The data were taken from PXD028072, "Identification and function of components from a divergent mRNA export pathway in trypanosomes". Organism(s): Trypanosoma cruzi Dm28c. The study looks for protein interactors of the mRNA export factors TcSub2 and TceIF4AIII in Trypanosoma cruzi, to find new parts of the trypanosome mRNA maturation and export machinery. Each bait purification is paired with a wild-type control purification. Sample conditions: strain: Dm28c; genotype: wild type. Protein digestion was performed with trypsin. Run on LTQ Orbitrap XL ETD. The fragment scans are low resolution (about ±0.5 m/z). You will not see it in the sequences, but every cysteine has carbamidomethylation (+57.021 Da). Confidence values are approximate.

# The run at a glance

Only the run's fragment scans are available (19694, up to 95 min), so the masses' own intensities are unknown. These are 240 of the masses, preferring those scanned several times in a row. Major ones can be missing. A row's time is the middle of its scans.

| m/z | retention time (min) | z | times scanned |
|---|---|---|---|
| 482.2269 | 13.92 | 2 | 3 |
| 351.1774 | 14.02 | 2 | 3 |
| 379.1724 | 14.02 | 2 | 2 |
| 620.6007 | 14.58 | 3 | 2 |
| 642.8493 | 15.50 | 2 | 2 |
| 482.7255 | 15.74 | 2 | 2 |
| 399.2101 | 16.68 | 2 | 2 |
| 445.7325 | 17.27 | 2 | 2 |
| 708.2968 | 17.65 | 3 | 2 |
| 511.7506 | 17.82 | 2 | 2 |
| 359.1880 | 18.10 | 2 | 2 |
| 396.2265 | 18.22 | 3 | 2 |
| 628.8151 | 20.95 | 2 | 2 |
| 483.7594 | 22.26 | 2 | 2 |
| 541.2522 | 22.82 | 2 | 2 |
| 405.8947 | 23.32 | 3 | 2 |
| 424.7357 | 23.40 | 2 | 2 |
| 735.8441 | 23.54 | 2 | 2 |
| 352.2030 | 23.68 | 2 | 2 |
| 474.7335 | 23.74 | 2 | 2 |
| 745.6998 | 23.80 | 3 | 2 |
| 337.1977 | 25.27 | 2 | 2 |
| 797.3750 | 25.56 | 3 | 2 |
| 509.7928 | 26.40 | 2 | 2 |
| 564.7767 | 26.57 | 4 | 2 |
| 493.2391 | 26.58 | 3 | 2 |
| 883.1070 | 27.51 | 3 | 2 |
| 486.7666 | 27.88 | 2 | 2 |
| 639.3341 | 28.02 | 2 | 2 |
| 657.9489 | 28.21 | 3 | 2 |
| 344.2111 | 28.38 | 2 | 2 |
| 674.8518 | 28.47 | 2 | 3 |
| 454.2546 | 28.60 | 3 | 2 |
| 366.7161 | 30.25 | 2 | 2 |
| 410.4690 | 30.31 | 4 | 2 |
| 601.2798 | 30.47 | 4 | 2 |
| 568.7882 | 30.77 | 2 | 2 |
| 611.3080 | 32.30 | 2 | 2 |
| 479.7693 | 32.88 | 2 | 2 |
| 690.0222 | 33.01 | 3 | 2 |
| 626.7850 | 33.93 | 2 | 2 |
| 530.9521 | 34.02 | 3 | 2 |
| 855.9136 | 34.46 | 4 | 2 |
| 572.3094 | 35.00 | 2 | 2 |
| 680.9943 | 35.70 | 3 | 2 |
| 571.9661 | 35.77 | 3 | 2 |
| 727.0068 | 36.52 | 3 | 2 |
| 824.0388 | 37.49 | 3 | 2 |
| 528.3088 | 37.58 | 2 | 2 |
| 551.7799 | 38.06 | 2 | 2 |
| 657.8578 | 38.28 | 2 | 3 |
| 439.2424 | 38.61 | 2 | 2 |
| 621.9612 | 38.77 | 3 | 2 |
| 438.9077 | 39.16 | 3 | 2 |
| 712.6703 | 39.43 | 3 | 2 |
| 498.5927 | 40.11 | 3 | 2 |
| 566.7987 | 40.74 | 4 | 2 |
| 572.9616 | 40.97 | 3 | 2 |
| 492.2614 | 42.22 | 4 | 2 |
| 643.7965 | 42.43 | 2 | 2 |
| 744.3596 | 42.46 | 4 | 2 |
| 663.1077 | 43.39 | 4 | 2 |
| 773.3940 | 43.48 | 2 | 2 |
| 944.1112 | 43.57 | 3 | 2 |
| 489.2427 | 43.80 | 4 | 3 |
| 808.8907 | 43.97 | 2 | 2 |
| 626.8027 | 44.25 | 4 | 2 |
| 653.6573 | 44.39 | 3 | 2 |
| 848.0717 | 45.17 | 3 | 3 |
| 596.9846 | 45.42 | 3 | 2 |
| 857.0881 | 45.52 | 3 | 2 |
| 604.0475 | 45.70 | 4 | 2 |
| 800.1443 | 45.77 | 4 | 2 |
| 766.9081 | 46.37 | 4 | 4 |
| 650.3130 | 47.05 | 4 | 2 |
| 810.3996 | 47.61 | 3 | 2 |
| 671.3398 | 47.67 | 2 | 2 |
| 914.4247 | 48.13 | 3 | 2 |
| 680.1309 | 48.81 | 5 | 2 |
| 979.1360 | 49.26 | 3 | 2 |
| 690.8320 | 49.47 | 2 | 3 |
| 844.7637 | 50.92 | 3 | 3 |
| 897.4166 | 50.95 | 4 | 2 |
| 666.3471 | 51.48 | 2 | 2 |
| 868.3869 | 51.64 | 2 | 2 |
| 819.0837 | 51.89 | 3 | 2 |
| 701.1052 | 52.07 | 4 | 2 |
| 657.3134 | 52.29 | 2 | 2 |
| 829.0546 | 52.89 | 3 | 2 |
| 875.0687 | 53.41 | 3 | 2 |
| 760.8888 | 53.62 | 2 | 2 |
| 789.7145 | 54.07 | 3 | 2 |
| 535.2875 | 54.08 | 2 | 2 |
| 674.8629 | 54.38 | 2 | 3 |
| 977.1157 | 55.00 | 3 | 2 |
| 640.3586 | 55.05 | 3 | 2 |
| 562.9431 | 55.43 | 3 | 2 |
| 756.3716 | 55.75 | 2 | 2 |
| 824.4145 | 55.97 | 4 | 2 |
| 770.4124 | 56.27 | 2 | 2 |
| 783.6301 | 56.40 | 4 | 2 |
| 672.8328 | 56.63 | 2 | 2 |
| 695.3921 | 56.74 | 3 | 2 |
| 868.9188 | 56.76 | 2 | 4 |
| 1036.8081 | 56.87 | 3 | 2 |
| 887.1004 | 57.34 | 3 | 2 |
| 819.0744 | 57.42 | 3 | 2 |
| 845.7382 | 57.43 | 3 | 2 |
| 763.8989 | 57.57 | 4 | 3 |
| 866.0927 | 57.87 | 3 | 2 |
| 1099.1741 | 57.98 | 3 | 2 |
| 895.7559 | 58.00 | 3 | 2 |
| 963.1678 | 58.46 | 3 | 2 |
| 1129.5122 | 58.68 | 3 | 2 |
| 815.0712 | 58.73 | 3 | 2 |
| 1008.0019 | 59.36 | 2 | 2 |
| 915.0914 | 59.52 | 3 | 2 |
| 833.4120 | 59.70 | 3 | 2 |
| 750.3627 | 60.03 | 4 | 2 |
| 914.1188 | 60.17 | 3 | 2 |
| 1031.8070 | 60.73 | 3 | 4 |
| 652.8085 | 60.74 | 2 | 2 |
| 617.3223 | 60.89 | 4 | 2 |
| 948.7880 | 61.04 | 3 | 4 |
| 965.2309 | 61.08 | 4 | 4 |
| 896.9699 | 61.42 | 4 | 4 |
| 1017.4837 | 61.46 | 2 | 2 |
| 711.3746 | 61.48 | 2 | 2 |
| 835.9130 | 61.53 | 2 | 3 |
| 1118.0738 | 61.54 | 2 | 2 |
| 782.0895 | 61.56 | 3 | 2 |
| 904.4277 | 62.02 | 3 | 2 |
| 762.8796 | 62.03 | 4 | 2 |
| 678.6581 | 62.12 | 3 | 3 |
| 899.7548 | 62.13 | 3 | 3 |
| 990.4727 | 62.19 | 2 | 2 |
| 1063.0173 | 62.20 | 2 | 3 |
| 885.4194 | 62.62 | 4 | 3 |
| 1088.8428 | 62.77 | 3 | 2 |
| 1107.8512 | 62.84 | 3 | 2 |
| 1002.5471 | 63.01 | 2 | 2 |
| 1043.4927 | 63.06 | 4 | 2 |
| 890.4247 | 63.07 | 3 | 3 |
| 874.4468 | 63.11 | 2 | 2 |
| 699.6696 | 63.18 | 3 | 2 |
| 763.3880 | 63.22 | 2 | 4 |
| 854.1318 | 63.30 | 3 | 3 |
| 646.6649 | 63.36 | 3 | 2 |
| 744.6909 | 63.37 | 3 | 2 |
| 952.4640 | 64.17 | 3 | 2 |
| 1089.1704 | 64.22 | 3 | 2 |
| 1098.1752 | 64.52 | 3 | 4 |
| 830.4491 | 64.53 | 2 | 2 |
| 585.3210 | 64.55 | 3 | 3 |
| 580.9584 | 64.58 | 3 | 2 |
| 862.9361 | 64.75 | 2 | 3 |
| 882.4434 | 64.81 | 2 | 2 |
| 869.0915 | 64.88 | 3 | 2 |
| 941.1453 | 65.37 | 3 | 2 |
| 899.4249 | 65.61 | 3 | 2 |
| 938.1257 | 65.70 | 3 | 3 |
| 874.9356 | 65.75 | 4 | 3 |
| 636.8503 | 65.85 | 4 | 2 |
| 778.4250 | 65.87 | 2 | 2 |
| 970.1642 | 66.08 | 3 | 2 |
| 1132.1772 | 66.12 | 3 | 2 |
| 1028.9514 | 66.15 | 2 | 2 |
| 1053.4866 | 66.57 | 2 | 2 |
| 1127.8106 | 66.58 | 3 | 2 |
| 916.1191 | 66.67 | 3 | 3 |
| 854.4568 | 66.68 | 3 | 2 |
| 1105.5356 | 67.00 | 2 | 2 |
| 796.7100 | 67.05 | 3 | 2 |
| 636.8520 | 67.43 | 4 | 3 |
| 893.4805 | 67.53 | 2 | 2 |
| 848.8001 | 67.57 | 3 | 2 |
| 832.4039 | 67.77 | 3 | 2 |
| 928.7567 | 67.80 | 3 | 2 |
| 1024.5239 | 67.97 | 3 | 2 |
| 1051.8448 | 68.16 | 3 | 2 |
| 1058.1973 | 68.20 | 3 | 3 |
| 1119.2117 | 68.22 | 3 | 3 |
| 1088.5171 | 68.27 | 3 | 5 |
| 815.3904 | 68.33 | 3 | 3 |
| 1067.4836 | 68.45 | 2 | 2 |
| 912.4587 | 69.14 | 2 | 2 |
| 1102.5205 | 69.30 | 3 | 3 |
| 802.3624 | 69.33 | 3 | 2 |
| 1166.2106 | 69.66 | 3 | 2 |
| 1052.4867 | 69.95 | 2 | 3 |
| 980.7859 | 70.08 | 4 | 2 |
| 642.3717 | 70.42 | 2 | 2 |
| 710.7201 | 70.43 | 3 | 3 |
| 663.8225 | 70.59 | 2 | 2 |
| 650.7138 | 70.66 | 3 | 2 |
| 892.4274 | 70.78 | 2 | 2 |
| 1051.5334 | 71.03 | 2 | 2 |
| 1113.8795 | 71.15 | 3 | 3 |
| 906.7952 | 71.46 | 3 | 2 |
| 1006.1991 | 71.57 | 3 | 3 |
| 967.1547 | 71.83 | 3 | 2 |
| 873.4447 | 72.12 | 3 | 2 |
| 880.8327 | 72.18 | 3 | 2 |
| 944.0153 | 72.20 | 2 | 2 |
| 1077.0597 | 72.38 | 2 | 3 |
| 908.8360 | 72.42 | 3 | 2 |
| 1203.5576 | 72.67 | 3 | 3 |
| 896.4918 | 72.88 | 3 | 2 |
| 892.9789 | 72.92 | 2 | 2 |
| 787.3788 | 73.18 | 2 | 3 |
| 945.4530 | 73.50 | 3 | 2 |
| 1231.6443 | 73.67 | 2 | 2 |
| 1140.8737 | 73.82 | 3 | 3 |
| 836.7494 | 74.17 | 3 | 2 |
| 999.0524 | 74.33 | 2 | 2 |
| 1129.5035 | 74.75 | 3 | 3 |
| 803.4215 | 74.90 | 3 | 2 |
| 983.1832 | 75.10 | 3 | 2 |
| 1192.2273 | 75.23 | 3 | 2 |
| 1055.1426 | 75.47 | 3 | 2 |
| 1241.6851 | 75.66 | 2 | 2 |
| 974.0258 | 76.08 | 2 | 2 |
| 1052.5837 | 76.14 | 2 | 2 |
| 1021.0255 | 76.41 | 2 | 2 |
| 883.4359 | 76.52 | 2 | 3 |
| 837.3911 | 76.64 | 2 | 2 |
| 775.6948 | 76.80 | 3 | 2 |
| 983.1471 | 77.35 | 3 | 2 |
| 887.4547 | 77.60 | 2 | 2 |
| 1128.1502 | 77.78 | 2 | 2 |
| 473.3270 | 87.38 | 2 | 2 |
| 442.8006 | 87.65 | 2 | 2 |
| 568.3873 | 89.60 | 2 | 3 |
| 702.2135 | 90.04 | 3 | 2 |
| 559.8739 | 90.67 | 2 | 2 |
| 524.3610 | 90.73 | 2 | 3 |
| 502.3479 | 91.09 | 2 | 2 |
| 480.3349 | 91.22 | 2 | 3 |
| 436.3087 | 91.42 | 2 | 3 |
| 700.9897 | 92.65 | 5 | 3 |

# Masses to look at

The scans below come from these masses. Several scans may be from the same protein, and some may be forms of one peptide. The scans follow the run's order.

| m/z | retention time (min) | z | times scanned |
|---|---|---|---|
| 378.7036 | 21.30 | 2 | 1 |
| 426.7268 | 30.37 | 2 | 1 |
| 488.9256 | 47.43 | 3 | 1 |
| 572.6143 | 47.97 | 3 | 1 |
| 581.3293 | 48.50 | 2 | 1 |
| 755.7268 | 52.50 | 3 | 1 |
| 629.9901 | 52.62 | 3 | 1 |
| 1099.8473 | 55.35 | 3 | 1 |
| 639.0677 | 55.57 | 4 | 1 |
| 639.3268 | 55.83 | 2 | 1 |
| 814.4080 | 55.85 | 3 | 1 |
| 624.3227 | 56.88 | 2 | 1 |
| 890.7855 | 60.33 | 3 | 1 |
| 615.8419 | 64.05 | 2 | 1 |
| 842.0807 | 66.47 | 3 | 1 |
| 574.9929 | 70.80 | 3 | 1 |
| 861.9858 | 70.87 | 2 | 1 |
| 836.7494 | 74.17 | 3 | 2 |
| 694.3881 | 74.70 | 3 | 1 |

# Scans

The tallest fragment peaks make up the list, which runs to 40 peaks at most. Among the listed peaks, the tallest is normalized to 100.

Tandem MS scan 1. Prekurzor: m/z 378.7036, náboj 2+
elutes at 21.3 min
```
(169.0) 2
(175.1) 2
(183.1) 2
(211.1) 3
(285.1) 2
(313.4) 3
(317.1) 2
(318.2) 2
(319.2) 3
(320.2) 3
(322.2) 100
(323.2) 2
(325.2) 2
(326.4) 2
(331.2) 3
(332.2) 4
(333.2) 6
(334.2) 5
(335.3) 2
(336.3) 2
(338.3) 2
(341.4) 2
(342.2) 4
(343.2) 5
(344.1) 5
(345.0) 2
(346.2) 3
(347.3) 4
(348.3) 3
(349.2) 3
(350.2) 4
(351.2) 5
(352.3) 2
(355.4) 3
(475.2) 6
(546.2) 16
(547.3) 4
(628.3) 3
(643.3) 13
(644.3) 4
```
Matches:
  IPADGQR, more likely than not, 75%
  anything else, less likely, 25%
From: Putative chaperonin TCP20 (C4B63_46g11, A0A2V2V341), if the peptide is right
Labelled peaks:
```
(169.0) 2 none
(175.1) 2 y1
(183.1) 2 a2
(211.1) 3 b2
(285.1) 2 none
(313.4) 3 none
(317.1) 2 none
(318.2) 2 none
(319.2) 3 none
(320.2) 3 none
(322.2) 100 y6 2+
(323.2) 2 none
(325.2) 2 none
(326.4) 2 none
(331.2) 3 none
(332.2) 4 none
(333.2) 6 none
(334.2) 5 none
(335.3) 2 none
(336.3) 2 none
(338.3) 2 none
(341.4) 2 none
(342.2) 4 y3-H2O
(343.2) 5 y3-NH3
(344.1) 5 none
(345.0) 2 none
(346.2) 3 none
(347.3) 4 none
(348.3) 3 none
(349.2) 3 none
(350.2) 4 none
(351.2) 5 none
(352.3) 2 none
(355.4) 3 none
(475.2) 6 y4
(546.2) 16 y5
(547.3) 4 y5 13C
(628.3) 3 none
(643.3) 13 y6
(644.3) 4 y6 13C
```

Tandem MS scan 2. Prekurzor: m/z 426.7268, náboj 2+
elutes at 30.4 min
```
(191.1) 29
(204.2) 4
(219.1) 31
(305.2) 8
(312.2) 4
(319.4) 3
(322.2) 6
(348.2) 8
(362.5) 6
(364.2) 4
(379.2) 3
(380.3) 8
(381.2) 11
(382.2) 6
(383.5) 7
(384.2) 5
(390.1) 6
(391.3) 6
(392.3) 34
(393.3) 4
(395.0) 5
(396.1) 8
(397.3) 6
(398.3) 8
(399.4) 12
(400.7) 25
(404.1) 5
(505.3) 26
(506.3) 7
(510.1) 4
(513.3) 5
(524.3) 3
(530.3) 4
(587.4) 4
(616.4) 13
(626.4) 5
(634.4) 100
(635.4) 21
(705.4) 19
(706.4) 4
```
Matches:
  FAETVTGK, almost certain, 99%
From: Putative chaperonin TCP20 (C4B63_46g11, A0A2V2V341)
Labelled peaks:
```
(191.1) 29 a2
(204.2) 4 y2
(219.1) 31 b2
(305.2) 8 y3
(312.2) 4 none
(319.4) 3 none
(322.2) 6 none
(348.2) 8 b3
(362.5) 6 none
(364.2) 4 none
(379.2) 3 none
(380.3) 8 none
(381.2) 11 none
(382.2) 6 none
(383.5) 7 none
(384.2) 5 none
(390.1) 6 none
(391.3) 6 none
(392.3) 34 none
(393.3) 4 none
(395.0) 5 none
(396.1) 8 none
(397.3) 6 none
(398.3) 8 none
(399.4) 12 none
(400.7) 25 none
(404.1) 5 none
(505.3) 26 y5
(506.3) 7 y5 13C
(510.1) 4 none
(513.3) 5 none
(524.3) 3 none
(530.3) 4 b5-H2O
(587.4) 4 none
(616.4) 13 y6-H2O
(626.4) 5 none
(634.4) 100 y6
(635.4) 21 y6 13C
(705.4) 19 y7
(706.4) 4 b7
```

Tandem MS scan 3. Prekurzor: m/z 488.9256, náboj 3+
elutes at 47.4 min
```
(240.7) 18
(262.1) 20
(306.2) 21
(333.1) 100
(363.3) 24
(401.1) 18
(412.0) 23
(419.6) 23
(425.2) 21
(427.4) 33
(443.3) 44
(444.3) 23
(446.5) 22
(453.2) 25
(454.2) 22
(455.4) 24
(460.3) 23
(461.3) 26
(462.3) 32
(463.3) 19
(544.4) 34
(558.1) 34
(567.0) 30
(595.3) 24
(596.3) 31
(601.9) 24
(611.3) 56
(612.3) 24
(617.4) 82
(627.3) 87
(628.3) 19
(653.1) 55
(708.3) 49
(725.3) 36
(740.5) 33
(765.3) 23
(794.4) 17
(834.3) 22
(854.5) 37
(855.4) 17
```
Matches:
  KANALEINMFASR, almost certain, 99%
From: Putative chaperonin TCP20 (C4B63_46g11, A0A2V2V341)
Labelled peaks:
```
(240.7) 18 y4 2+ or b5-H2O 2+
(262.1) 20 y2
(306.2) 21 none
(333.1) 100 y3
(363.3) 24 y6 2+
(401.1) 18 none
(412.0) 23 none
(419.6) 23 none
(425.2) 21 none
(427.4) 33 none
(443.3) 44 none
(444.3) 23 none
(446.5) 22 none
(453.2) 25 none
(454.2) 22 none
(455.4) 24 none
(460.3) 23 none
(461.3) 26 none
(462.3) 32 none
(463.3) 19 none
(544.4) 34 none
(558.1) 34 none
(567.0) 30 b10 2+
(595.3) 24 none
(596.3) 31 none
(601.9) 24 none
(611.3) 56 y5
(612.3) 24 y5 13C
(617.4) 82 none
(627.3) 87 b6
(628.3) 19 b6 13C
(653.1) 55 none
(708.3) 49 none
(725.3) 36 y6
(740.5) 33 b7
(765.3) 23 none
(794.4) 17 none
(834.3) 22 none
(854.5) 37 b8
(855.4) 17 b8 13C
```

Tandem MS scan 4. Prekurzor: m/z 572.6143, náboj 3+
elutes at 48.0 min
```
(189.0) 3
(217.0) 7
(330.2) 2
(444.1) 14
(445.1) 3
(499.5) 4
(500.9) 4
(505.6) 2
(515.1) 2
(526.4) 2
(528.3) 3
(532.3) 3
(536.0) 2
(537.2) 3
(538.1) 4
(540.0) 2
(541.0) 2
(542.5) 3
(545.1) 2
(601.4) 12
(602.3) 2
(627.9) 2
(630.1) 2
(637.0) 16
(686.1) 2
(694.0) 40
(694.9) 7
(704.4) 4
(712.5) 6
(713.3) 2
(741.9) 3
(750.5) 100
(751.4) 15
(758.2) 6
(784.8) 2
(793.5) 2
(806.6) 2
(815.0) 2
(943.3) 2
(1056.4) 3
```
Matches:
  SELNAGFYFKDPAEK, almost certain, 99%
From: Putative chaperonin TCP20 (C4B63_46g11, A0A2V2V341)
Labelled peaks:
```
(189.0) 3 a2
(217.0) 7 b2
(330.2) 2 none
(444.1) 14 y4 or b4
(445.1) 3 none
(499.5) 4 none
(500.9) 4 none
(505.6) 2 none
(515.1) 2 none
(526.4) 2 none
(528.3) 3 none
(532.3) 3 none
(536.0) 2 none
(537.2) 3 none
(538.1) 4 none
(540.0) 2 none
(541.0) 2 none
(542.5) 3 none
(545.1) 2 none
(601.4) 12 y10 2+
(602.3) 2 none
(627.9) 2 none
(630.1) 2 none
(637.0) 16 y11 2+ or b11 2+
(686.1) 2 none
(694.0) 40 y12 2+
(694.9) 7 none
(704.4) 4 none
(712.5) 6 none
(713.3) 2 none
(741.9) 3 none
(750.5) 100 y13 2+
(751.4) 15 none
(758.2) 6 none
(784.8) 2 none
(793.5) 2 none
(806.6) 2 none
(815.0) 2 none
(943.3) 2 none
(1056.4) 3 none
```

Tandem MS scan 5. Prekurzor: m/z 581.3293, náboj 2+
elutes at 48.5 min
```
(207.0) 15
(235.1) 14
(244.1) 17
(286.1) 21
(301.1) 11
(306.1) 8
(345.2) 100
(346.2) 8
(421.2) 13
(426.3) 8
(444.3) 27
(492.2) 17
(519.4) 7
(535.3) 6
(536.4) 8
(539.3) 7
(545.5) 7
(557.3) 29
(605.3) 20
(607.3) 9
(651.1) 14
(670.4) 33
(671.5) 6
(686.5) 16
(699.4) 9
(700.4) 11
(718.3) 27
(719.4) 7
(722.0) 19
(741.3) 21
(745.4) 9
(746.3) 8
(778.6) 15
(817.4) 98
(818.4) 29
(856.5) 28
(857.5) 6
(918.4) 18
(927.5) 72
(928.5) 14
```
Matches:
  AYADAILVTPK, almost certain, 99%
From: Putative chaperonin TCP20 (C4B63_46g11, A0A2V2V341)
Labelled peaks:
```
(207.0) 15 a2
(235.1) 14 b2
(244.1) 17 y2
(286.1) 21 none
(301.1) 11 none
(306.1) 8 b3
(345.2) 100 y3
(346.2) 8 none
(421.2) 13 b4
(426.3) 8 y4-H2O
(444.3) 27 y4
(492.2) 17 b5
(519.4) 7 none
(535.3) 6 none
(536.4) 8 none
(539.3) 7 y5-H2O
(545.5) 7 none
(557.3) 29 y5
(605.3) 20 b6
(607.3) 9 none
(651.1) 14 none
(670.4) 33 y6
(671.5) 6 y6 13C
(686.5) 16 none
(699.4) 9 none
(700.4) 11 b7-H2O
(718.3) 27 b7
(719.4) 7 b7 13C
(722.0) 19 none
(741.3) 21 y7
(745.4) 9 none
(746.3) 8 none
(778.6) 15 none
(817.4) 98 b8
(818.4) 29 b8 13C
(856.5) 28 y8
(857.5) 6 y8 13C
(918.4) 18 b9
(927.5) 72 y9
(928.5) 14 y9 13C
```

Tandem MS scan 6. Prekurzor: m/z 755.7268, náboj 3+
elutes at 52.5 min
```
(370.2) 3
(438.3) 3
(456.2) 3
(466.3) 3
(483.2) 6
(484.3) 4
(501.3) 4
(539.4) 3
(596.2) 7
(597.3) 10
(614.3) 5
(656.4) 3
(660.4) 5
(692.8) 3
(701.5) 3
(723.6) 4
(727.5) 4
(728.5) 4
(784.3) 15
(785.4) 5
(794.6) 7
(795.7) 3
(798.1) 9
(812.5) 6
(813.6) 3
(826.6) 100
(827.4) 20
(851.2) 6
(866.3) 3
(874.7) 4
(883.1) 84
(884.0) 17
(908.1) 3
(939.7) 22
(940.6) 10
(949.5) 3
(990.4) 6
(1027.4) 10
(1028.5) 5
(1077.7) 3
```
Matches:
  DGNTLLGEM(+15.99)QIQHPTAALIAR, almost certain, 99%
From: Putative chaperonin TCP20 (C4B63_46g11, A0A2V2V341)
Labelled peaks:
```
(370.2) 3 b4-H2O
(438.3) 3 none
(456.2) 3 none
(466.3) 3 none
(483.2) 6 b5-H2O
(484.3) 4 none
(501.3) 4 b5
(539.4) 3 y10 2+
(596.2) 7 none
(597.3) 10 b6-NH3 or y6-NH3
(614.3) 5 none
(656.4) 3 none
(660.4) 5 none
(692.8) 3 none
(701.5) 3 none
(723.6) 4 none
(727.5) 4 b13 2+
(728.5) 4 none
(784.3) 15 none
(785.4) 5 none
(794.6) 7 none
(795.7) 3 none
(798.1) 9 y14 2+
(812.5) 6 y8
(813.6) 3 y8 13C
(826.6) 100 y15 2+ or b15 2+
(827.4) 20 none
(851.2) 6 none
(866.3) 3 none
(874.7) 4 none
(883.1) 84 y16 2+
(884.0) 17 none
(908.1) 3 none
(939.7) 22 y17 2+
(940.6) 10 none
(949.5) 3 y9
(990.4) 6 none
(1027.4) 10 none
(1028.5) 5 none
(1077.7) 3 y10
```

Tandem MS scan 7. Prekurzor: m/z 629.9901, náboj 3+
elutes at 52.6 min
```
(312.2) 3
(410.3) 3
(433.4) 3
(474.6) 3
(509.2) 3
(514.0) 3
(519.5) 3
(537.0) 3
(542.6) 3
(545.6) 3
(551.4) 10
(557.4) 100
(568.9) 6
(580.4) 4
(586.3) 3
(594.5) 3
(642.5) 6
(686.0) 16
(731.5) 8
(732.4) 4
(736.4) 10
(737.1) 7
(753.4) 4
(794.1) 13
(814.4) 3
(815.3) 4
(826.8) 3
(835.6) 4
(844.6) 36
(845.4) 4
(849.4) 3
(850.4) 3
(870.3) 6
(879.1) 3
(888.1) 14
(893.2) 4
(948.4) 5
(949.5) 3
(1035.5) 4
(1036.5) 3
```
Matches:
  LSTDTSFVNGIVLDHGGR, almost certain, 99%
From: Putative chaperonin TCP20 (C4B63_46g11, A0A2V2V341)
Labelled peaks:
```
(312.2) 3 none
(410.3) 3 none
(433.4) 3 none
(474.6) 3 none
(509.2) 3 none
(514.0) 3 none
(519.5) 3 y10 2+
(537.0) 3 none
(542.6) 3 none
(545.6) 3 none
(551.4) 10 none
(557.4) 100 y16-H2O 3+
(568.9) 6 none
(580.4) 4 none
(586.3) 3 none
(594.5) 3 none
(642.5) 6 y12 2+
(686.0) 16 y13 2+
(731.5) 8 none
(732.4) 4 none
(736.4) 10 y14 2+ or y7-NH3
(737.1) 7 none
(753.4) 4 y7
(794.1) 13 y15 2+
(814.4) 3 none
(815.3) 4 none
(826.8) 3 none
(835.6) 4 none
(844.6) 36 y16 2+
(845.4) 4 none
(849.4) 3 none
(850.4) 3 none
(870.3) 6 none
(879.1) 3 none
(888.1) 14 y17 2+
(893.2) 4 none
(948.4) 5 none
(949.5) 3 none
(1035.5) 4 none
(1036.5) 3 none
```

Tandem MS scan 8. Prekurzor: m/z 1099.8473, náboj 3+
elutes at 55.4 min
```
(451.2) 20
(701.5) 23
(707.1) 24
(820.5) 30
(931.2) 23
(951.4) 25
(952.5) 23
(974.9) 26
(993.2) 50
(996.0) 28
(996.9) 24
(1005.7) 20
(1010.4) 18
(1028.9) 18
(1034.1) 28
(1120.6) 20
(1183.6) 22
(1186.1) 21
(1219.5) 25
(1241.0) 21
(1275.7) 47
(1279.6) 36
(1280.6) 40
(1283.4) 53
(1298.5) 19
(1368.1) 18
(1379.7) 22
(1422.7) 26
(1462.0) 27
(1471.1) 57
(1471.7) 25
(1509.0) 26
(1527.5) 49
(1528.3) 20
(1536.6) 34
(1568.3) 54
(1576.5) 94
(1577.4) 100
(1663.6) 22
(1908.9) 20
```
Matches:
  VQEYTLGDDKYTYVEDVCNGQSCTLLVK, highly likely, 90%
From: Putative chaperonin TCP20 (C4B63_46g11, A0A2V2V341)
Labelled peaks:
```
(451.2) 20 none
(701.5) 23 none
(707.1) 24 none
(820.5) 30 y7
(931.2) 23 none
(951.4) 25 b16-H2O 2+
(952.5) 23 none
(974.9) 26 none
(993.2) 50 y17 2+
(996.0) 28 none
(996.9) 24 none
(1005.7) 20 y9
(1010.4) 18 b17 2+
(1028.9) 18 none
(1034.1) 28 none
(1120.6) 20 none
(1183.6) 22 none
(1186.1) 21 none
(1219.5) 25 none
(1241.0) 21 none
(1275.7) 47 none
(1279.6) 36 y11
(1280.6) 40 none
(1283.4) 53 b22 2+
(1298.5) 19 none
(1368.1) 18 none
(1379.7) 22 none
(1422.7) 26 none
(1462.0) 27 none
(1471.1) 57 y25 2+
(1471.7) 25 none
(1509.0) 26 none
(1527.5) 49 none
(1528.3) 20 none
(1536.6) 34 none
(1568.3) 54 none
(1576.5) 94 b27 2+
(1577.4) 100 none
(1663.6) 22 none
(1908.9) 20 none
```

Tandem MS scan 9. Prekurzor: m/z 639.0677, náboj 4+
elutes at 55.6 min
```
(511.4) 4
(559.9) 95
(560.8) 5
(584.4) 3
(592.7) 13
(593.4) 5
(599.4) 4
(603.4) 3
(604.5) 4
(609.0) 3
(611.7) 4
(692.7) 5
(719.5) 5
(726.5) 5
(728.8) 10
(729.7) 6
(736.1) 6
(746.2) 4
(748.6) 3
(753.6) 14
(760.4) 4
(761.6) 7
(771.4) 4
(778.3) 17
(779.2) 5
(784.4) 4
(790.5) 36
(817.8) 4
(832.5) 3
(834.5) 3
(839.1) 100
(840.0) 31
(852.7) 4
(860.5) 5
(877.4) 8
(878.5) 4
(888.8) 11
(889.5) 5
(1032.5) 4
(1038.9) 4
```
Matches:
  NAYESGGVVPGAGAFEVALHDHLSR, highly likely, 90%
From: Putative chaperonin TCP20 (C4B63_46g11, A0A2V2V341)
Labelled peaks:
```
(511.4) 4 none
(559.9) 95 y16 3+
(560.8) 5 none
(584.4) 3 none
(592.7) 13 y17 3+
(593.4) 5 none
(599.4) 4 none
(603.4) 3 none
(604.5) 4 none
(609.0) 3 none
(611.7) 4 none
(692.7) 5 none
(719.5) 5 none
(726.5) 5 y13 2+
(728.8) 10 none
(729.7) 6 none
(736.1) 6 none
(746.2) 4 none
(748.6) 3 none
(753.6) 14 y14-NH3 2+ or b16 2+
(760.4) 4 none
(761.6) 7 none
(771.4) 4 none
(778.3) 17 b8
(779.2) 5 b8 13C
(784.4) 4 none
(790.5) 36 y15 2+
(817.8) 4 none
(832.5) 3 none
(834.5) 3 none
(839.1) 100 y16 2+ or b18 2+
(840.0) 31 none
(852.7) 4 none
(860.5) 5 none
(877.4) 8 none
(878.5) 4 none
(888.8) 11 y17 2+
(889.5) 5 none
(1032.5) 4 none
(1038.9) 4 none
```

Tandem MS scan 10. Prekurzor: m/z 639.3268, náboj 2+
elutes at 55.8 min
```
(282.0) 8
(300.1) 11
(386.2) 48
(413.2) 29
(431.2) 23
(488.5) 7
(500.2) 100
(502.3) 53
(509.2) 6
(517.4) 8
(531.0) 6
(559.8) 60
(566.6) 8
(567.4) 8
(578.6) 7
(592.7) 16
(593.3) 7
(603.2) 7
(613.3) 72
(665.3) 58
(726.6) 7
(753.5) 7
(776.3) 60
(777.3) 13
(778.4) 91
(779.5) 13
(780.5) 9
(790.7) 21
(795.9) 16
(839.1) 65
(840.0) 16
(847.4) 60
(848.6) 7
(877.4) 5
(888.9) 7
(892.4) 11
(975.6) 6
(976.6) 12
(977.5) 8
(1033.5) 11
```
Matches:
  (+42.01)-STSLAYINPGGR, highly likely, 90%
From: Putative chaperonin TCP20 (C4B63_46g11, A0A2V2V341)
Labelled peaks:
```
(282.0) 8 none
(300.1) 11 b3-H2O
(386.2) 48 y4
(413.2) 29 b4-H2O
(431.2) 23 b4
(488.5) 7 none
(500.2) 100 y5
(502.3) 53 b5
(509.2) 6 none
(517.4) 8 none
(531.0) 6 none
(559.8) 60 none
(566.6) 8 none
(567.4) 8 none
(578.6) 7 none
(592.7) 16 none
(593.3) 7 none
(603.2) 7 none
(613.3) 72 y6
(665.3) 58 b6
(726.6) 7 none
(753.5) 7 none
(776.3) 60 y7
(777.3) 13 y7 13C
(778.4) 91 b7
(779.5) 13 b7 13C
(780.5) 9 none
(790.7) 21 none
(795.9) 16 none
(839.1) 65 none
(840.0) 16 none
(847.4) 60 y8
(848.6) 7 y8 13C
(877.4) 5 none
(888.9) 7 none
(892.4) 11 b8
(975.6) 6 none
(976.6) 12 none
(977.5) 8 none
(1033.5) 11 none
```

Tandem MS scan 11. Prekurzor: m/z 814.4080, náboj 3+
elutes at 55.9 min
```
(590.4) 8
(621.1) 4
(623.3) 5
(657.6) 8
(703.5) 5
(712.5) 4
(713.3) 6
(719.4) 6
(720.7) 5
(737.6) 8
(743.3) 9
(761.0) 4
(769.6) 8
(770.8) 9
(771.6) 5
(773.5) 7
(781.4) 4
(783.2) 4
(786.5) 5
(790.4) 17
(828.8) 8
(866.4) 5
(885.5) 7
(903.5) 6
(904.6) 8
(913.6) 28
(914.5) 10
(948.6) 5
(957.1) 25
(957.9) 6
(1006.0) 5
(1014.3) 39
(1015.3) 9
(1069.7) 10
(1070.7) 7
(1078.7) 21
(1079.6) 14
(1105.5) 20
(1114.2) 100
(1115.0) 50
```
Matches:
  TLAENSGLDVQHCLISLQEASR, almost certain, 99%
From: Putative chaperonin TCP20 (C4B63_46g11, A0A2V2V341)
Labelled peaks:
```
(590.4) 8 y5
(621.1) 4 none
(623.3) 5 none
(657.6) 8 y11 2+
(703.5) 5 y6
(712.5) 4 none
(713.3) 6 none
(719.4) 6 none
(720.7) 5 none
(737.6) 8 none
(743.3) 9 y20 3+
(761.0) 4 none
(769.6) 8 none
(770.8) 9 y13 2+
(771.6) 5 none
(773.5) 7 none
(781.4) 4 none
(783.2) 4 none
(786.5) 5 b8
(790.4) 17 y7
(828.8) 8 none
(866.4) 5 none
(885.5) 7 none
(903.5) 6 y8
(904.6) 8 none
(913.6) 28 y16 2+
(914.5) 10 none
(948.6) 5 none
(957.1) 25 y17 2+
(957.9) 6 none
(1006.0) 5 none
(1014.3) 39 y18 2+
(1015.3) 9 none
(1069.7) 10 y19-H2O 2+
(1070.7) 7 none
(1078.7) 21 y19 2+
(1079.6) 14 none
(1105.5) 20 y20-NH3 2+ or y20-H2O 2+
(1114.2) 100 y20 2+
(1115.0) 50 none
```

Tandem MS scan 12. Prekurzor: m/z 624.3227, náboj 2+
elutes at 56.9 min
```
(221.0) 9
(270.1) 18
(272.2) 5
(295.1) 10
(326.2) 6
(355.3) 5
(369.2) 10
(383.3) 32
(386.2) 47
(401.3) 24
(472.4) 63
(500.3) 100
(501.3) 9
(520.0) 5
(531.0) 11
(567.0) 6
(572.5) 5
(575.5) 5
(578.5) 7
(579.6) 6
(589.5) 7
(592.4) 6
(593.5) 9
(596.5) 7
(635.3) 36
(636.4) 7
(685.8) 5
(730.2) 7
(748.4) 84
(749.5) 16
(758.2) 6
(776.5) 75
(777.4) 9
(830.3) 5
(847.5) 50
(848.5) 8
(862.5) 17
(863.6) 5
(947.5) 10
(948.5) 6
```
Matches:
  (+42.01)-SASLAYINPGGR, highly likely, 90%
From: a variant or close relative of Putative chaperonin TCP20 (C4B63_46g11, A0A2V2V341)
Labelled peaks:
```
(221.0) 9 none
(270.1) 18 b3-H2O
(272.2) 5 y3-NH3
(295.1) 10 none
(326.2) 6 none
(355.3) 5 none
(369.2) 10 y4-NH3
(383.3) 32 b4-H2O
(386.2) 47 y4
(401.3) 24 b4
(472.4) 63 b5
(500.3) 100 y5
(501.3) 9 y5 13C
(520.0) 5 none
(531.0) 11 none
(567.0) 6 none
(572.5) 5 none
(575.5) 5 none
(578.5) 7 none
(579.6) 6 none
(589.5) 7 none
(592.4) 6 none
(593.5) 9 none
(596.5) 7 y6-NH3
(635.3) 36 b6
(636.4) 7 b6 13C
(685.8) 5 none
(730.2) 7 none
(748.4) 84 b7
(749.5) 16 b7 13C
(758.2) 6 none
(776.5) 75 y7
(777.4) 9 y7 13C
(830.3) 5 none
(847.5) 50 y8
(848.5) 8 y8 13C
(862.5) 17 b8
(863.6) 5 b8 13C
(947.5) 10 none
(948.5) 6 none
```

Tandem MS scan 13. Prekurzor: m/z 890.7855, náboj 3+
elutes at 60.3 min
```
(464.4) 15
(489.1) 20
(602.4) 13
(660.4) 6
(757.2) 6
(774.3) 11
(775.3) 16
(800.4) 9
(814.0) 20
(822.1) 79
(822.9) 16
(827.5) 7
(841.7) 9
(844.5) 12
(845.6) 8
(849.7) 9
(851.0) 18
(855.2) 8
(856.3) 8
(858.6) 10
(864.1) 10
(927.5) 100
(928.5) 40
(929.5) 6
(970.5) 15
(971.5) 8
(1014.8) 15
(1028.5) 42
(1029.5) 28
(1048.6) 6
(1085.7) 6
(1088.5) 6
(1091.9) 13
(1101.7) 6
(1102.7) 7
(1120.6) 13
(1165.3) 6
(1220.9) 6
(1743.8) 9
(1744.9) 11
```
Matches:
  LVLACGGEAVNTTENLTPEVLGEAGR, highly likely, 90%
From: Putative chaperonin TCP20 (C4B63_46g11, A0A2V2V341)
Labelled peaks:
```
(464.4) 15 y9 2+
(489.1) 20 y5
(602.4) 13 y6
(660.4) 6 none
(757.2) 6 none
(774.3) 11 none
(775.3) 16 none
(800.4) 9 b8
(814.0) 20 none
(822.1) 79 b16 2+
(822.9) 16 none
(827.5) 7 none
(841.7) 9 none
(844.5) 12 none
(845.6) 8 none
(849.7) 9 none
(851.0) 18 y16 2+
(855.2) 8 none
(856.3) 8 none
(858.6) 10 none
(864.1) 10 none
(927.5) 100 y9
(928.5) 40 y9 13C
(929.5) 6 none
(970.5) 15 b10
(971.5) 8 b10 13C
(1014.8) 15 none
(1028.5) 42 y10
(1029.5) 28 y10 13C
(1048.6) 6 y21-H2O 2+
(1085.7) 6 none
(1088.5) 6 none
(1091.9) 13 b21 2+
(1101.7) 6 none
(1102.7) 7 none
(1120.6) 13 none
(1165.3) 6 none
(1220.9) 6 none
(1743.8) 9 b17
(1744.9) 11 b17 13C
```

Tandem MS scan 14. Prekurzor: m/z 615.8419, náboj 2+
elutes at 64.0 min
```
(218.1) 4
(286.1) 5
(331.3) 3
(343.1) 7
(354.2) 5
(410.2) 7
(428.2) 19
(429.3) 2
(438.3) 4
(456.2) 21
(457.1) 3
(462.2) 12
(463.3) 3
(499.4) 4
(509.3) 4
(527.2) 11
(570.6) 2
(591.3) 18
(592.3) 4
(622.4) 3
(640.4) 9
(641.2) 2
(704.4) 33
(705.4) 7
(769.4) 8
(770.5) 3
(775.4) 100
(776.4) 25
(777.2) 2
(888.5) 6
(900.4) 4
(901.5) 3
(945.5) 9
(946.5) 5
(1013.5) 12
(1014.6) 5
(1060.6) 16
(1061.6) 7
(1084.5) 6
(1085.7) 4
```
Matches:
  GIDGIALEMLAK, almost certain, 99%
From: Putative chaperonin TCP20 (C4B63_46g11, A0A2V2V341)
Labelled peaks:
```
(218.1) 4 y2
(286.1) 5 b3
(331.3) 3 y3
(343.1) 7 b4
(354.2) 5 none
(410.2) 7 none
(428.2) 19 a5
(429.3) 2 none
(438.3) 4 b5-H2O
(456.2) 21 b5
(457.1) 3 b5 13C
(462.2) 12 y4
(463.3) 3 y4 13C
(499.4) 4 a6
(509.3) 4 b6-H2O
(527.2) 11 b6
(570.6) 2 none
(591.3) 18 y5
(592.3) 4 y5 13C
(622.4) 3 b7-H2O
(640.4) 9 b7
(641.2) 2 b7 13C
(704.4) 33 y6
(705.4) 7 y6 13C
(769.4) 8 b8
(770.5) 3 b8 13C
(775.4) 100 y7
(776.4) 25 y7 13C
(777.2) 2 none
(888.5) 6 y8
(900.4) 4 b9
(901.5) 3 none
(945.5) 9 y9
(946.5) 5 y9 13C
(1013.5) 12 b10
(1014.6) 5 b10 13C
(1060.6) 16 y10
(1061.6) 7 y10 13C
(1084.5) 6 b11
(1085.7) 4 b11 13C
```

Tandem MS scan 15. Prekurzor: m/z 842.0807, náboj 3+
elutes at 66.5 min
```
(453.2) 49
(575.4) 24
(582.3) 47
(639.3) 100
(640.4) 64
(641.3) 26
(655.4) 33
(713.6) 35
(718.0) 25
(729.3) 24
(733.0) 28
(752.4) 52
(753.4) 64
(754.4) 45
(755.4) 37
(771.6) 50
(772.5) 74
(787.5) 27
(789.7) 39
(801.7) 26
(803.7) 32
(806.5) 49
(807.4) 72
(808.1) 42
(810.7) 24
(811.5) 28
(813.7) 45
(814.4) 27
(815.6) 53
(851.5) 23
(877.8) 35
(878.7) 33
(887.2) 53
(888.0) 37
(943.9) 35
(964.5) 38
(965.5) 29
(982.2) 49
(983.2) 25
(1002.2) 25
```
Matches:
  AATAIDDIAGDGTTSTVLVIGEM(+15.99)MR, about even, 50%
  AATAIDDIAGDGTTSTVLVIGEMM(+15.99)R, about even, 40%
These differ only in where the modification sits.
From: Putative chaperonin TCP20 (C4B63_46g11, A0A2V2V341)
Labelled peaks, taking the likeliest candidate:
```
(453.2) 49 y3
(575.4) 24 none
(582.3) 47 y4
(639.3) 100 y5
(640.4) 64 none
(641.3) 26 none
(655.4) 33 none
(713.6) 35 none
(718.0) 25 none
(729.3) 24 none
(733.0) 28 none
(752.4) 52 y6
(753.4) 64 b8-H2O
(754.4) 45 none
(755.4) 37 none
(771.6) 50 none
(772.5) 74 none
(787.5) 27 none
(789.7) 39 none
(801.7) 26 none
(803.7) 32 none
(806.5) 49 none
(807.4) 72 none
(808.1) 42 none
(810.7) 24 none
(811.5) 28 none
(813.7) 45 y15 2+
(814.4) 27 none
(815.6) 53 none
(851.5) 23 y7
(877.8) 35 y17 2+
(878.7) 33 none
(887.2) 53 b19 2+
(888.0) 37 none
(943.9) 35 none
(964.5) 38 y8
(965.5) 29 y8 13C
(982.2) 49 none
(983.2) 25 none
(1002.2) 25 none
```

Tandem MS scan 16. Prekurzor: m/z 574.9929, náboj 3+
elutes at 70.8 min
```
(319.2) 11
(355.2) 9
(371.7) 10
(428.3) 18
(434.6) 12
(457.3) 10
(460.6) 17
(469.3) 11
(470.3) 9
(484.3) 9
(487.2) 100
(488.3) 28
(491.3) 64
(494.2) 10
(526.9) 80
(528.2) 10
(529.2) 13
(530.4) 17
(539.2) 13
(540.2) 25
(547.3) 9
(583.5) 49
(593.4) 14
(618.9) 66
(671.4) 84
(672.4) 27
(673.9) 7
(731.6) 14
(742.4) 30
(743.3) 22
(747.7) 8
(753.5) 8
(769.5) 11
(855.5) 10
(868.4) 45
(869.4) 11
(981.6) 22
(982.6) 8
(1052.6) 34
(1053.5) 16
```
Matches:
  LAEAVVDAVLAIAPADGK, highly likely, 90%
From: Putative chaperonin TCP20 (C4B63_46g11, A0A2V2V341)
Labelled peaks:
```
(319.2) 11 y3
(355.2) 9 none
(371.7) 10 none
(428.3) 18 y9 2+
(434.6) 12 b9 2+
(457.3) 10 none
(460.6) 17 none
(469.3) 11 none
(470.3) 9 none
(484.3) 9 b5
(487.2) 100 y5
(488.3) 28 y5 13C
(491.3) 64 b10 2+
(494.2) 10 none
(526.9) 80 b11 2+
(528.2) 10 none
(529.2) 13 none
(530.4) 17 none
(539.2) 13 none
(540.2) 25 y6-H2O
(547.3) 9 none
(583.5) 49 b12 2+
(593.4) 14 none
(618.9) 66 b13 2+
(671.4) 84 y7
(672.4) 27 y7 13C
(673.9) 7 none
(731.6) 14 none
(742.4) 30 y8
(743.3) 22 none
(747.7) 8 none
(753.5) 8 none
(769.5) 11 b8
(855.5) 10 y9
(868.4) 45 b9
(869.4) 11 b9 13C
(981.6) 22 b10
(982.6) 8 b10 13C
(1052.6) 34 b11
(1053.5) 16 b11 13C
```

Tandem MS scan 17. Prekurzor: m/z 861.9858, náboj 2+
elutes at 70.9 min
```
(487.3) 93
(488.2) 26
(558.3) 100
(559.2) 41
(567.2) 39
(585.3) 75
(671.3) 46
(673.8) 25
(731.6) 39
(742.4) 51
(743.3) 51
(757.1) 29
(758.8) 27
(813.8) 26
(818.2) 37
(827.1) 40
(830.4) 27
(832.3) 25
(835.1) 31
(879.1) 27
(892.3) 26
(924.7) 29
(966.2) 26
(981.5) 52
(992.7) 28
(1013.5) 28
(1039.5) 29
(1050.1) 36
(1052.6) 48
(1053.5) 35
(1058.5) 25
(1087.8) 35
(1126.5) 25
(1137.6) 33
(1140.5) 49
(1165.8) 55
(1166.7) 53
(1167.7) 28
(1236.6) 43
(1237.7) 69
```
Same neutral mass as scan 16, at another charge and at about the same time. The peaks in common include scan 16's b10, b11, y5, y7 and y8.
Matches:
  LAEAVVDAVLAIAPADGK, highly likely, 90%
From: Putative chaperonin TCP20 (C4B63_46g11, A0A2V2V341)
Labelled peaks:
```
(487.3) 93 y5
(488.2) 26 y5 13C
(558.3) 100 y6
(559.2) 41 y6 13C
(567.2) 39 none
(585.3) 75 none
(671.3) 46 y7
(673.8) 25 none
(731.6) 39 none
(742.4) 51 y8
(743.3) 51 none
(757.1) 29 none
(758.8) 27 none
(813.8) 26 none
(818.2) 37 none
(827.1) 40 none
(830.4) 27 none
(832.3) 25 none
(835.1) 31 none
(879.1) 27 none
(892.3) 26 none
(924.7) 29 none
(966.2) 26 none
(981.5) 52 b10
(992.7) 28 none
(1013.5) 28 none
(1039.5) 29 none
(1050.1) 36 none
(1052.6) 48 b11
(1053.5) 35 b11 13C
(1058.5) 25 none
(1087.8) 35 none
(1126.5) 25 none
(1137.6) 33 none
(1140.5) 49 y12
(1165.8) 55 b12
(1166.7) 53 none
(1167.7) 28 none
(1236.6) 43 b13
(1237.7) 69 none
```

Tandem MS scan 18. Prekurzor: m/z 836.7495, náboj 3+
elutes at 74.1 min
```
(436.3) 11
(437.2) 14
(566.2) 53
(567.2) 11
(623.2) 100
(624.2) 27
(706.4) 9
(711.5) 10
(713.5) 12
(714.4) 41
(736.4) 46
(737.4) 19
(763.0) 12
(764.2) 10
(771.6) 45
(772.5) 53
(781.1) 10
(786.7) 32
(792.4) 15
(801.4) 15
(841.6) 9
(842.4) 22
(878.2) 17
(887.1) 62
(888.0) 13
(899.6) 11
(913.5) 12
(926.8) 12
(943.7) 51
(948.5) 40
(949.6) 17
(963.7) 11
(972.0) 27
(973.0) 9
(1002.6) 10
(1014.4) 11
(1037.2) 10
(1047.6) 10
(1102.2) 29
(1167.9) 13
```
Matches:
  AATAIDDIAGDGTTSTVLVIGEMMR, highly likely, 90%
From: Putative chaperonin TCP20 (C4B63_46g11, A0A2V2V341)
Labelled peaks:
```
(436.3) 11 none
(437.2) 14 y3
(566.2) 53 y4
(567.2) 11 y4 13C
(623.2) 100 y5
(624.2) 27 y5 13C
(706.4) 9 none
(711.5) 10 none
(713.5) 12 none
(714.4) 41 none
(736.4) 46 y6
(737.4) 19 y6 13C
(763.0) 12 none
(764.2) 10 none
(771.6) 45 none
(772.5) 53 none
(781.1) 10 b17 2+
(786.7) 32 none
(792.4) 15 none
(801.4) 15 none
(841.6) 9 none
(842.4) 22 b9
(878.2) 17 none
(887.1) 62 b19 2+
(888.0) 13 none
(899.6) 11 b10
(913.5) 12 none
(926.8) 12 none
(943.7) 51 b20 2+
(948.5) 40 y8
(949.6) 17 y8 13C
(963.7) 11 none
(972.0) 27 b21 2+
(973.0) 9 none
(1002.6) 10 none
(1014.4) 11 b11
(1037.2) 10 none
(1047.6) 10 y9
(1102.2) 29 b23 2+
(1167.9) 13 b24 2+
```

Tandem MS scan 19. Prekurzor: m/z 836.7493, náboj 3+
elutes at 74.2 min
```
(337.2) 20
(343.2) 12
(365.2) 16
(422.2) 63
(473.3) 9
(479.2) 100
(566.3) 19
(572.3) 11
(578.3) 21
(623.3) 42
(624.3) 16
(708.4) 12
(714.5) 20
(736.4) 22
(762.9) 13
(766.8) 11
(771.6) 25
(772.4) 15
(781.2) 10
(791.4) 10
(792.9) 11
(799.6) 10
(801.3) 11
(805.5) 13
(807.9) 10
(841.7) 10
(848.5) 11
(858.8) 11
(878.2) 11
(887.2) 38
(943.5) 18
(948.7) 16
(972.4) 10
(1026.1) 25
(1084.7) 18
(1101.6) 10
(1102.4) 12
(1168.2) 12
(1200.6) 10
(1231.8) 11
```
Same precursor as scan 18 and at about the same time. The peaks in common include scan 18's b19 2+, b20 2+, b21 2+, b23 2+, y4, y5, y6 and y8.
Matches:
  AATAIDDIAGDGTTSTVLVIGEMMR, highly likely, 90%
From: Putative chaperonin TCP20 (C4B63_46g11, A0A2V2V341)
Labelled peaks:
```
(337.2) 20 none
(343.2) 12 none
(365.2) 16 none
(422.2) 63 none
(473.3) 9 none
(479.2) 100 none
(566.3) 19 y4
(572.3) 11 none
(578.3) 21 none
(623.3) 42 y5
(624.3) 16 y5 13C
(708.4) 12 none
(714.5) 20 none
(736.4) 22 y6
(762.9) 13 none
(766.8) 11 none
(771.6) 25 b8
(772.4) 15 b8 13C
(781.2) 10 b17 2+
(791.4) 10 none
(792.9) 11 none
(799.6) 10 none
(801.3) 11 none
(805.5) 13 y15 2+
(807.9) 10 none
(841.7) 10 none
(848.5) 11 none
(858.8) 11 none
(878.2) 11 b19-H2O 2+
(887.2) 38 b19 2+
(943.5) 18 b20 2+
(948.7) 16 y8
(972.4) 10 b21 2+
(1026.1) 25 none
(1084.7) 18 none
(1101.6) 10 none
(1102.4) 12 b23 2+
(1168.2) 12 none
(1200.6) 10 none
(1231.8) 11 none
```

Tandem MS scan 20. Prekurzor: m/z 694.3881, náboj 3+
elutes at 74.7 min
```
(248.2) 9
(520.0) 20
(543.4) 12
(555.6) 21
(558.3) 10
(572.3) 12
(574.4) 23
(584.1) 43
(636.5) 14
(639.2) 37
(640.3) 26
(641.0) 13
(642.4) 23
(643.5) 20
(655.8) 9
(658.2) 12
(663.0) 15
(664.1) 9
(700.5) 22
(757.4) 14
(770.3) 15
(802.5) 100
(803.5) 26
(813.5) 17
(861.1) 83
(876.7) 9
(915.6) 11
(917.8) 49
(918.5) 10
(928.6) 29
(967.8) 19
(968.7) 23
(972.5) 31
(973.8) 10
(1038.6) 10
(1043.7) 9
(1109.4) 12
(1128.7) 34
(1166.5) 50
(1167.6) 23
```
Matches:
  LDTGGVVDPLAAGILDNVITK, almost certain, 99%
From: Putative chaperonin TCP20 (C4B63_46g11, A0A2V2V341)
Labelled peaks:
```
(248.2) 9 y2
(520.0) 20 b11 2+
(543.4) 12 b6
(555.6) 21 b12 2+
(558.3) 10 y11 2+
(572.3) 12 none
(574.4) 23 y5
(584.1) 43 b13 2+
(636.5) 14 none
(639.2) 37 none
(640.3) 26 none
(641.0) 13 none
(642.4) 23 b7
(643.5) 20 none
(655.8) 9 none
(658.2) 12 none
(663.0) 15 y13 2+
(664.1) 9 none
(700.5) 22 none
(757.4) 14 b8
(770.3) 15 y15 2+
(802.5) 100 y7
(803.5) 26 y7 13C
(813.5) 17 none
(861.1) 83 b18 2+
(876.7) 9 y18 2+
(915.6) 11 y8
(917.8) 49 b19 2+
(918.5) 10 none
(928.6) 29 none
(967.8) 19 none
(968.7) 23 none
(972.5) 31 y9
(973.8) 10 none
(1038.6) 10 b11
(1043.7) 9 y10
(1109.4) 12 b12
(1128.7) 34 none
(1166.5) 50 b13
(1167.6) 23 b13 13C
```

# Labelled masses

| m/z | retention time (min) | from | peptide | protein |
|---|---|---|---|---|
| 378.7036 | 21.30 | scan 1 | IPADGQR (uncertain) | Putative chaperonin TCP20 (A0A2V2V341), if the peptide is right |
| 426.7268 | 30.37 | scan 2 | FAETVTGK | Putative chaperonin TCP20 (A0A2V2V341) |
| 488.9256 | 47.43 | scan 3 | KANALEINMFASR | Putative chaperonin TCP20 (A0A2V2V341) |
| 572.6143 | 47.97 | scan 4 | SELNAGFYFKDPAEK | Putative chaperonin TCP20 (A0A2V2V341) |
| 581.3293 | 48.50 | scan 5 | AYADAILVTPK | Putative chaperonin TCP20 (A0A2V2V341) |
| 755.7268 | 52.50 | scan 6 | DGNTLLGEM(+15.99)QIQHPTAALIAR | Putative chaperonin TCP20 (A0A2V2V341) |
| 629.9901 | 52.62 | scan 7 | LSTDTSFVNGIVLDHGGR | Putative chaperonin TCP20 (A0A2V2V341) |
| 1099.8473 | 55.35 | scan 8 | VQEYTLGDDKYTYVEDVCNGQSCTLLVK | Putative chaperonin TCP20 (A0A2V2V341) |
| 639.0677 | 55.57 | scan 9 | NAYESGGVVPGAGAFEVALHDHLSR | Putative chaperonin TCP20 (A0A2V2V341) |
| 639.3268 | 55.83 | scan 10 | (+42.01)-STSLAYINPGGR | Putative chaperonin TCP20 (A0A2V2V341) |
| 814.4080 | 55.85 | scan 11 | TLAENSGLDVQHCLISLQEASR | Putative chaperonin TCP20 (A0A2V2V341) |
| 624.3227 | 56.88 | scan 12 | (+42.01)-SASLAYINPGGR | a variant or close relative of Putative chaperonin TCP20 (A0A2V2V341) |
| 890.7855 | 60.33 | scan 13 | LVLACGGEAVNTTENLTPEVLGEAGR | Putative chaperonin TCP20 (A0A2V2V341) |
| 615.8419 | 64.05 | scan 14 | GIDGIALEMLAK | Putative chaperonin TCP20 (A0A2V2V341) |
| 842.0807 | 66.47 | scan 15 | AATAIDDIAGDGTTSTVLVIGEM(+15.99)MR (site uncertain) | Putative chaperonin TCP20 (A0A2V2V341) |
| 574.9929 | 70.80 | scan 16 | LAEAVVDAVLAIAPADGK | Putative chaperonin TCP20 (A0A2V2V341) |
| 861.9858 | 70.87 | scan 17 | LAEAVVDAVLAIAPADGK | Putative chaperonin TCP20 (A0A2V2V341) |
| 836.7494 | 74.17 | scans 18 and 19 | AATAIDDIAGDGTTSTVLVIGEMMR | Putative chaperonin TCP20 (A0A2V2V341) |
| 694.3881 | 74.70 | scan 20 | LDTGGVVDPLAAGILDNVITK | Putative chaperonin TCP20 (A0A2V2V341) |

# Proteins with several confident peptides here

- Scans 2, 3, 4, 5, 6, 7, 8, 9, 10, 11, 12, 13, 14, 15, 16, 17, 18, 19 and 20: 16 peptides of Putative chaperonin TCP20 (C4B63_46g11, A0A2V2V341) or of its close relatives. Scan 1 may belong here too.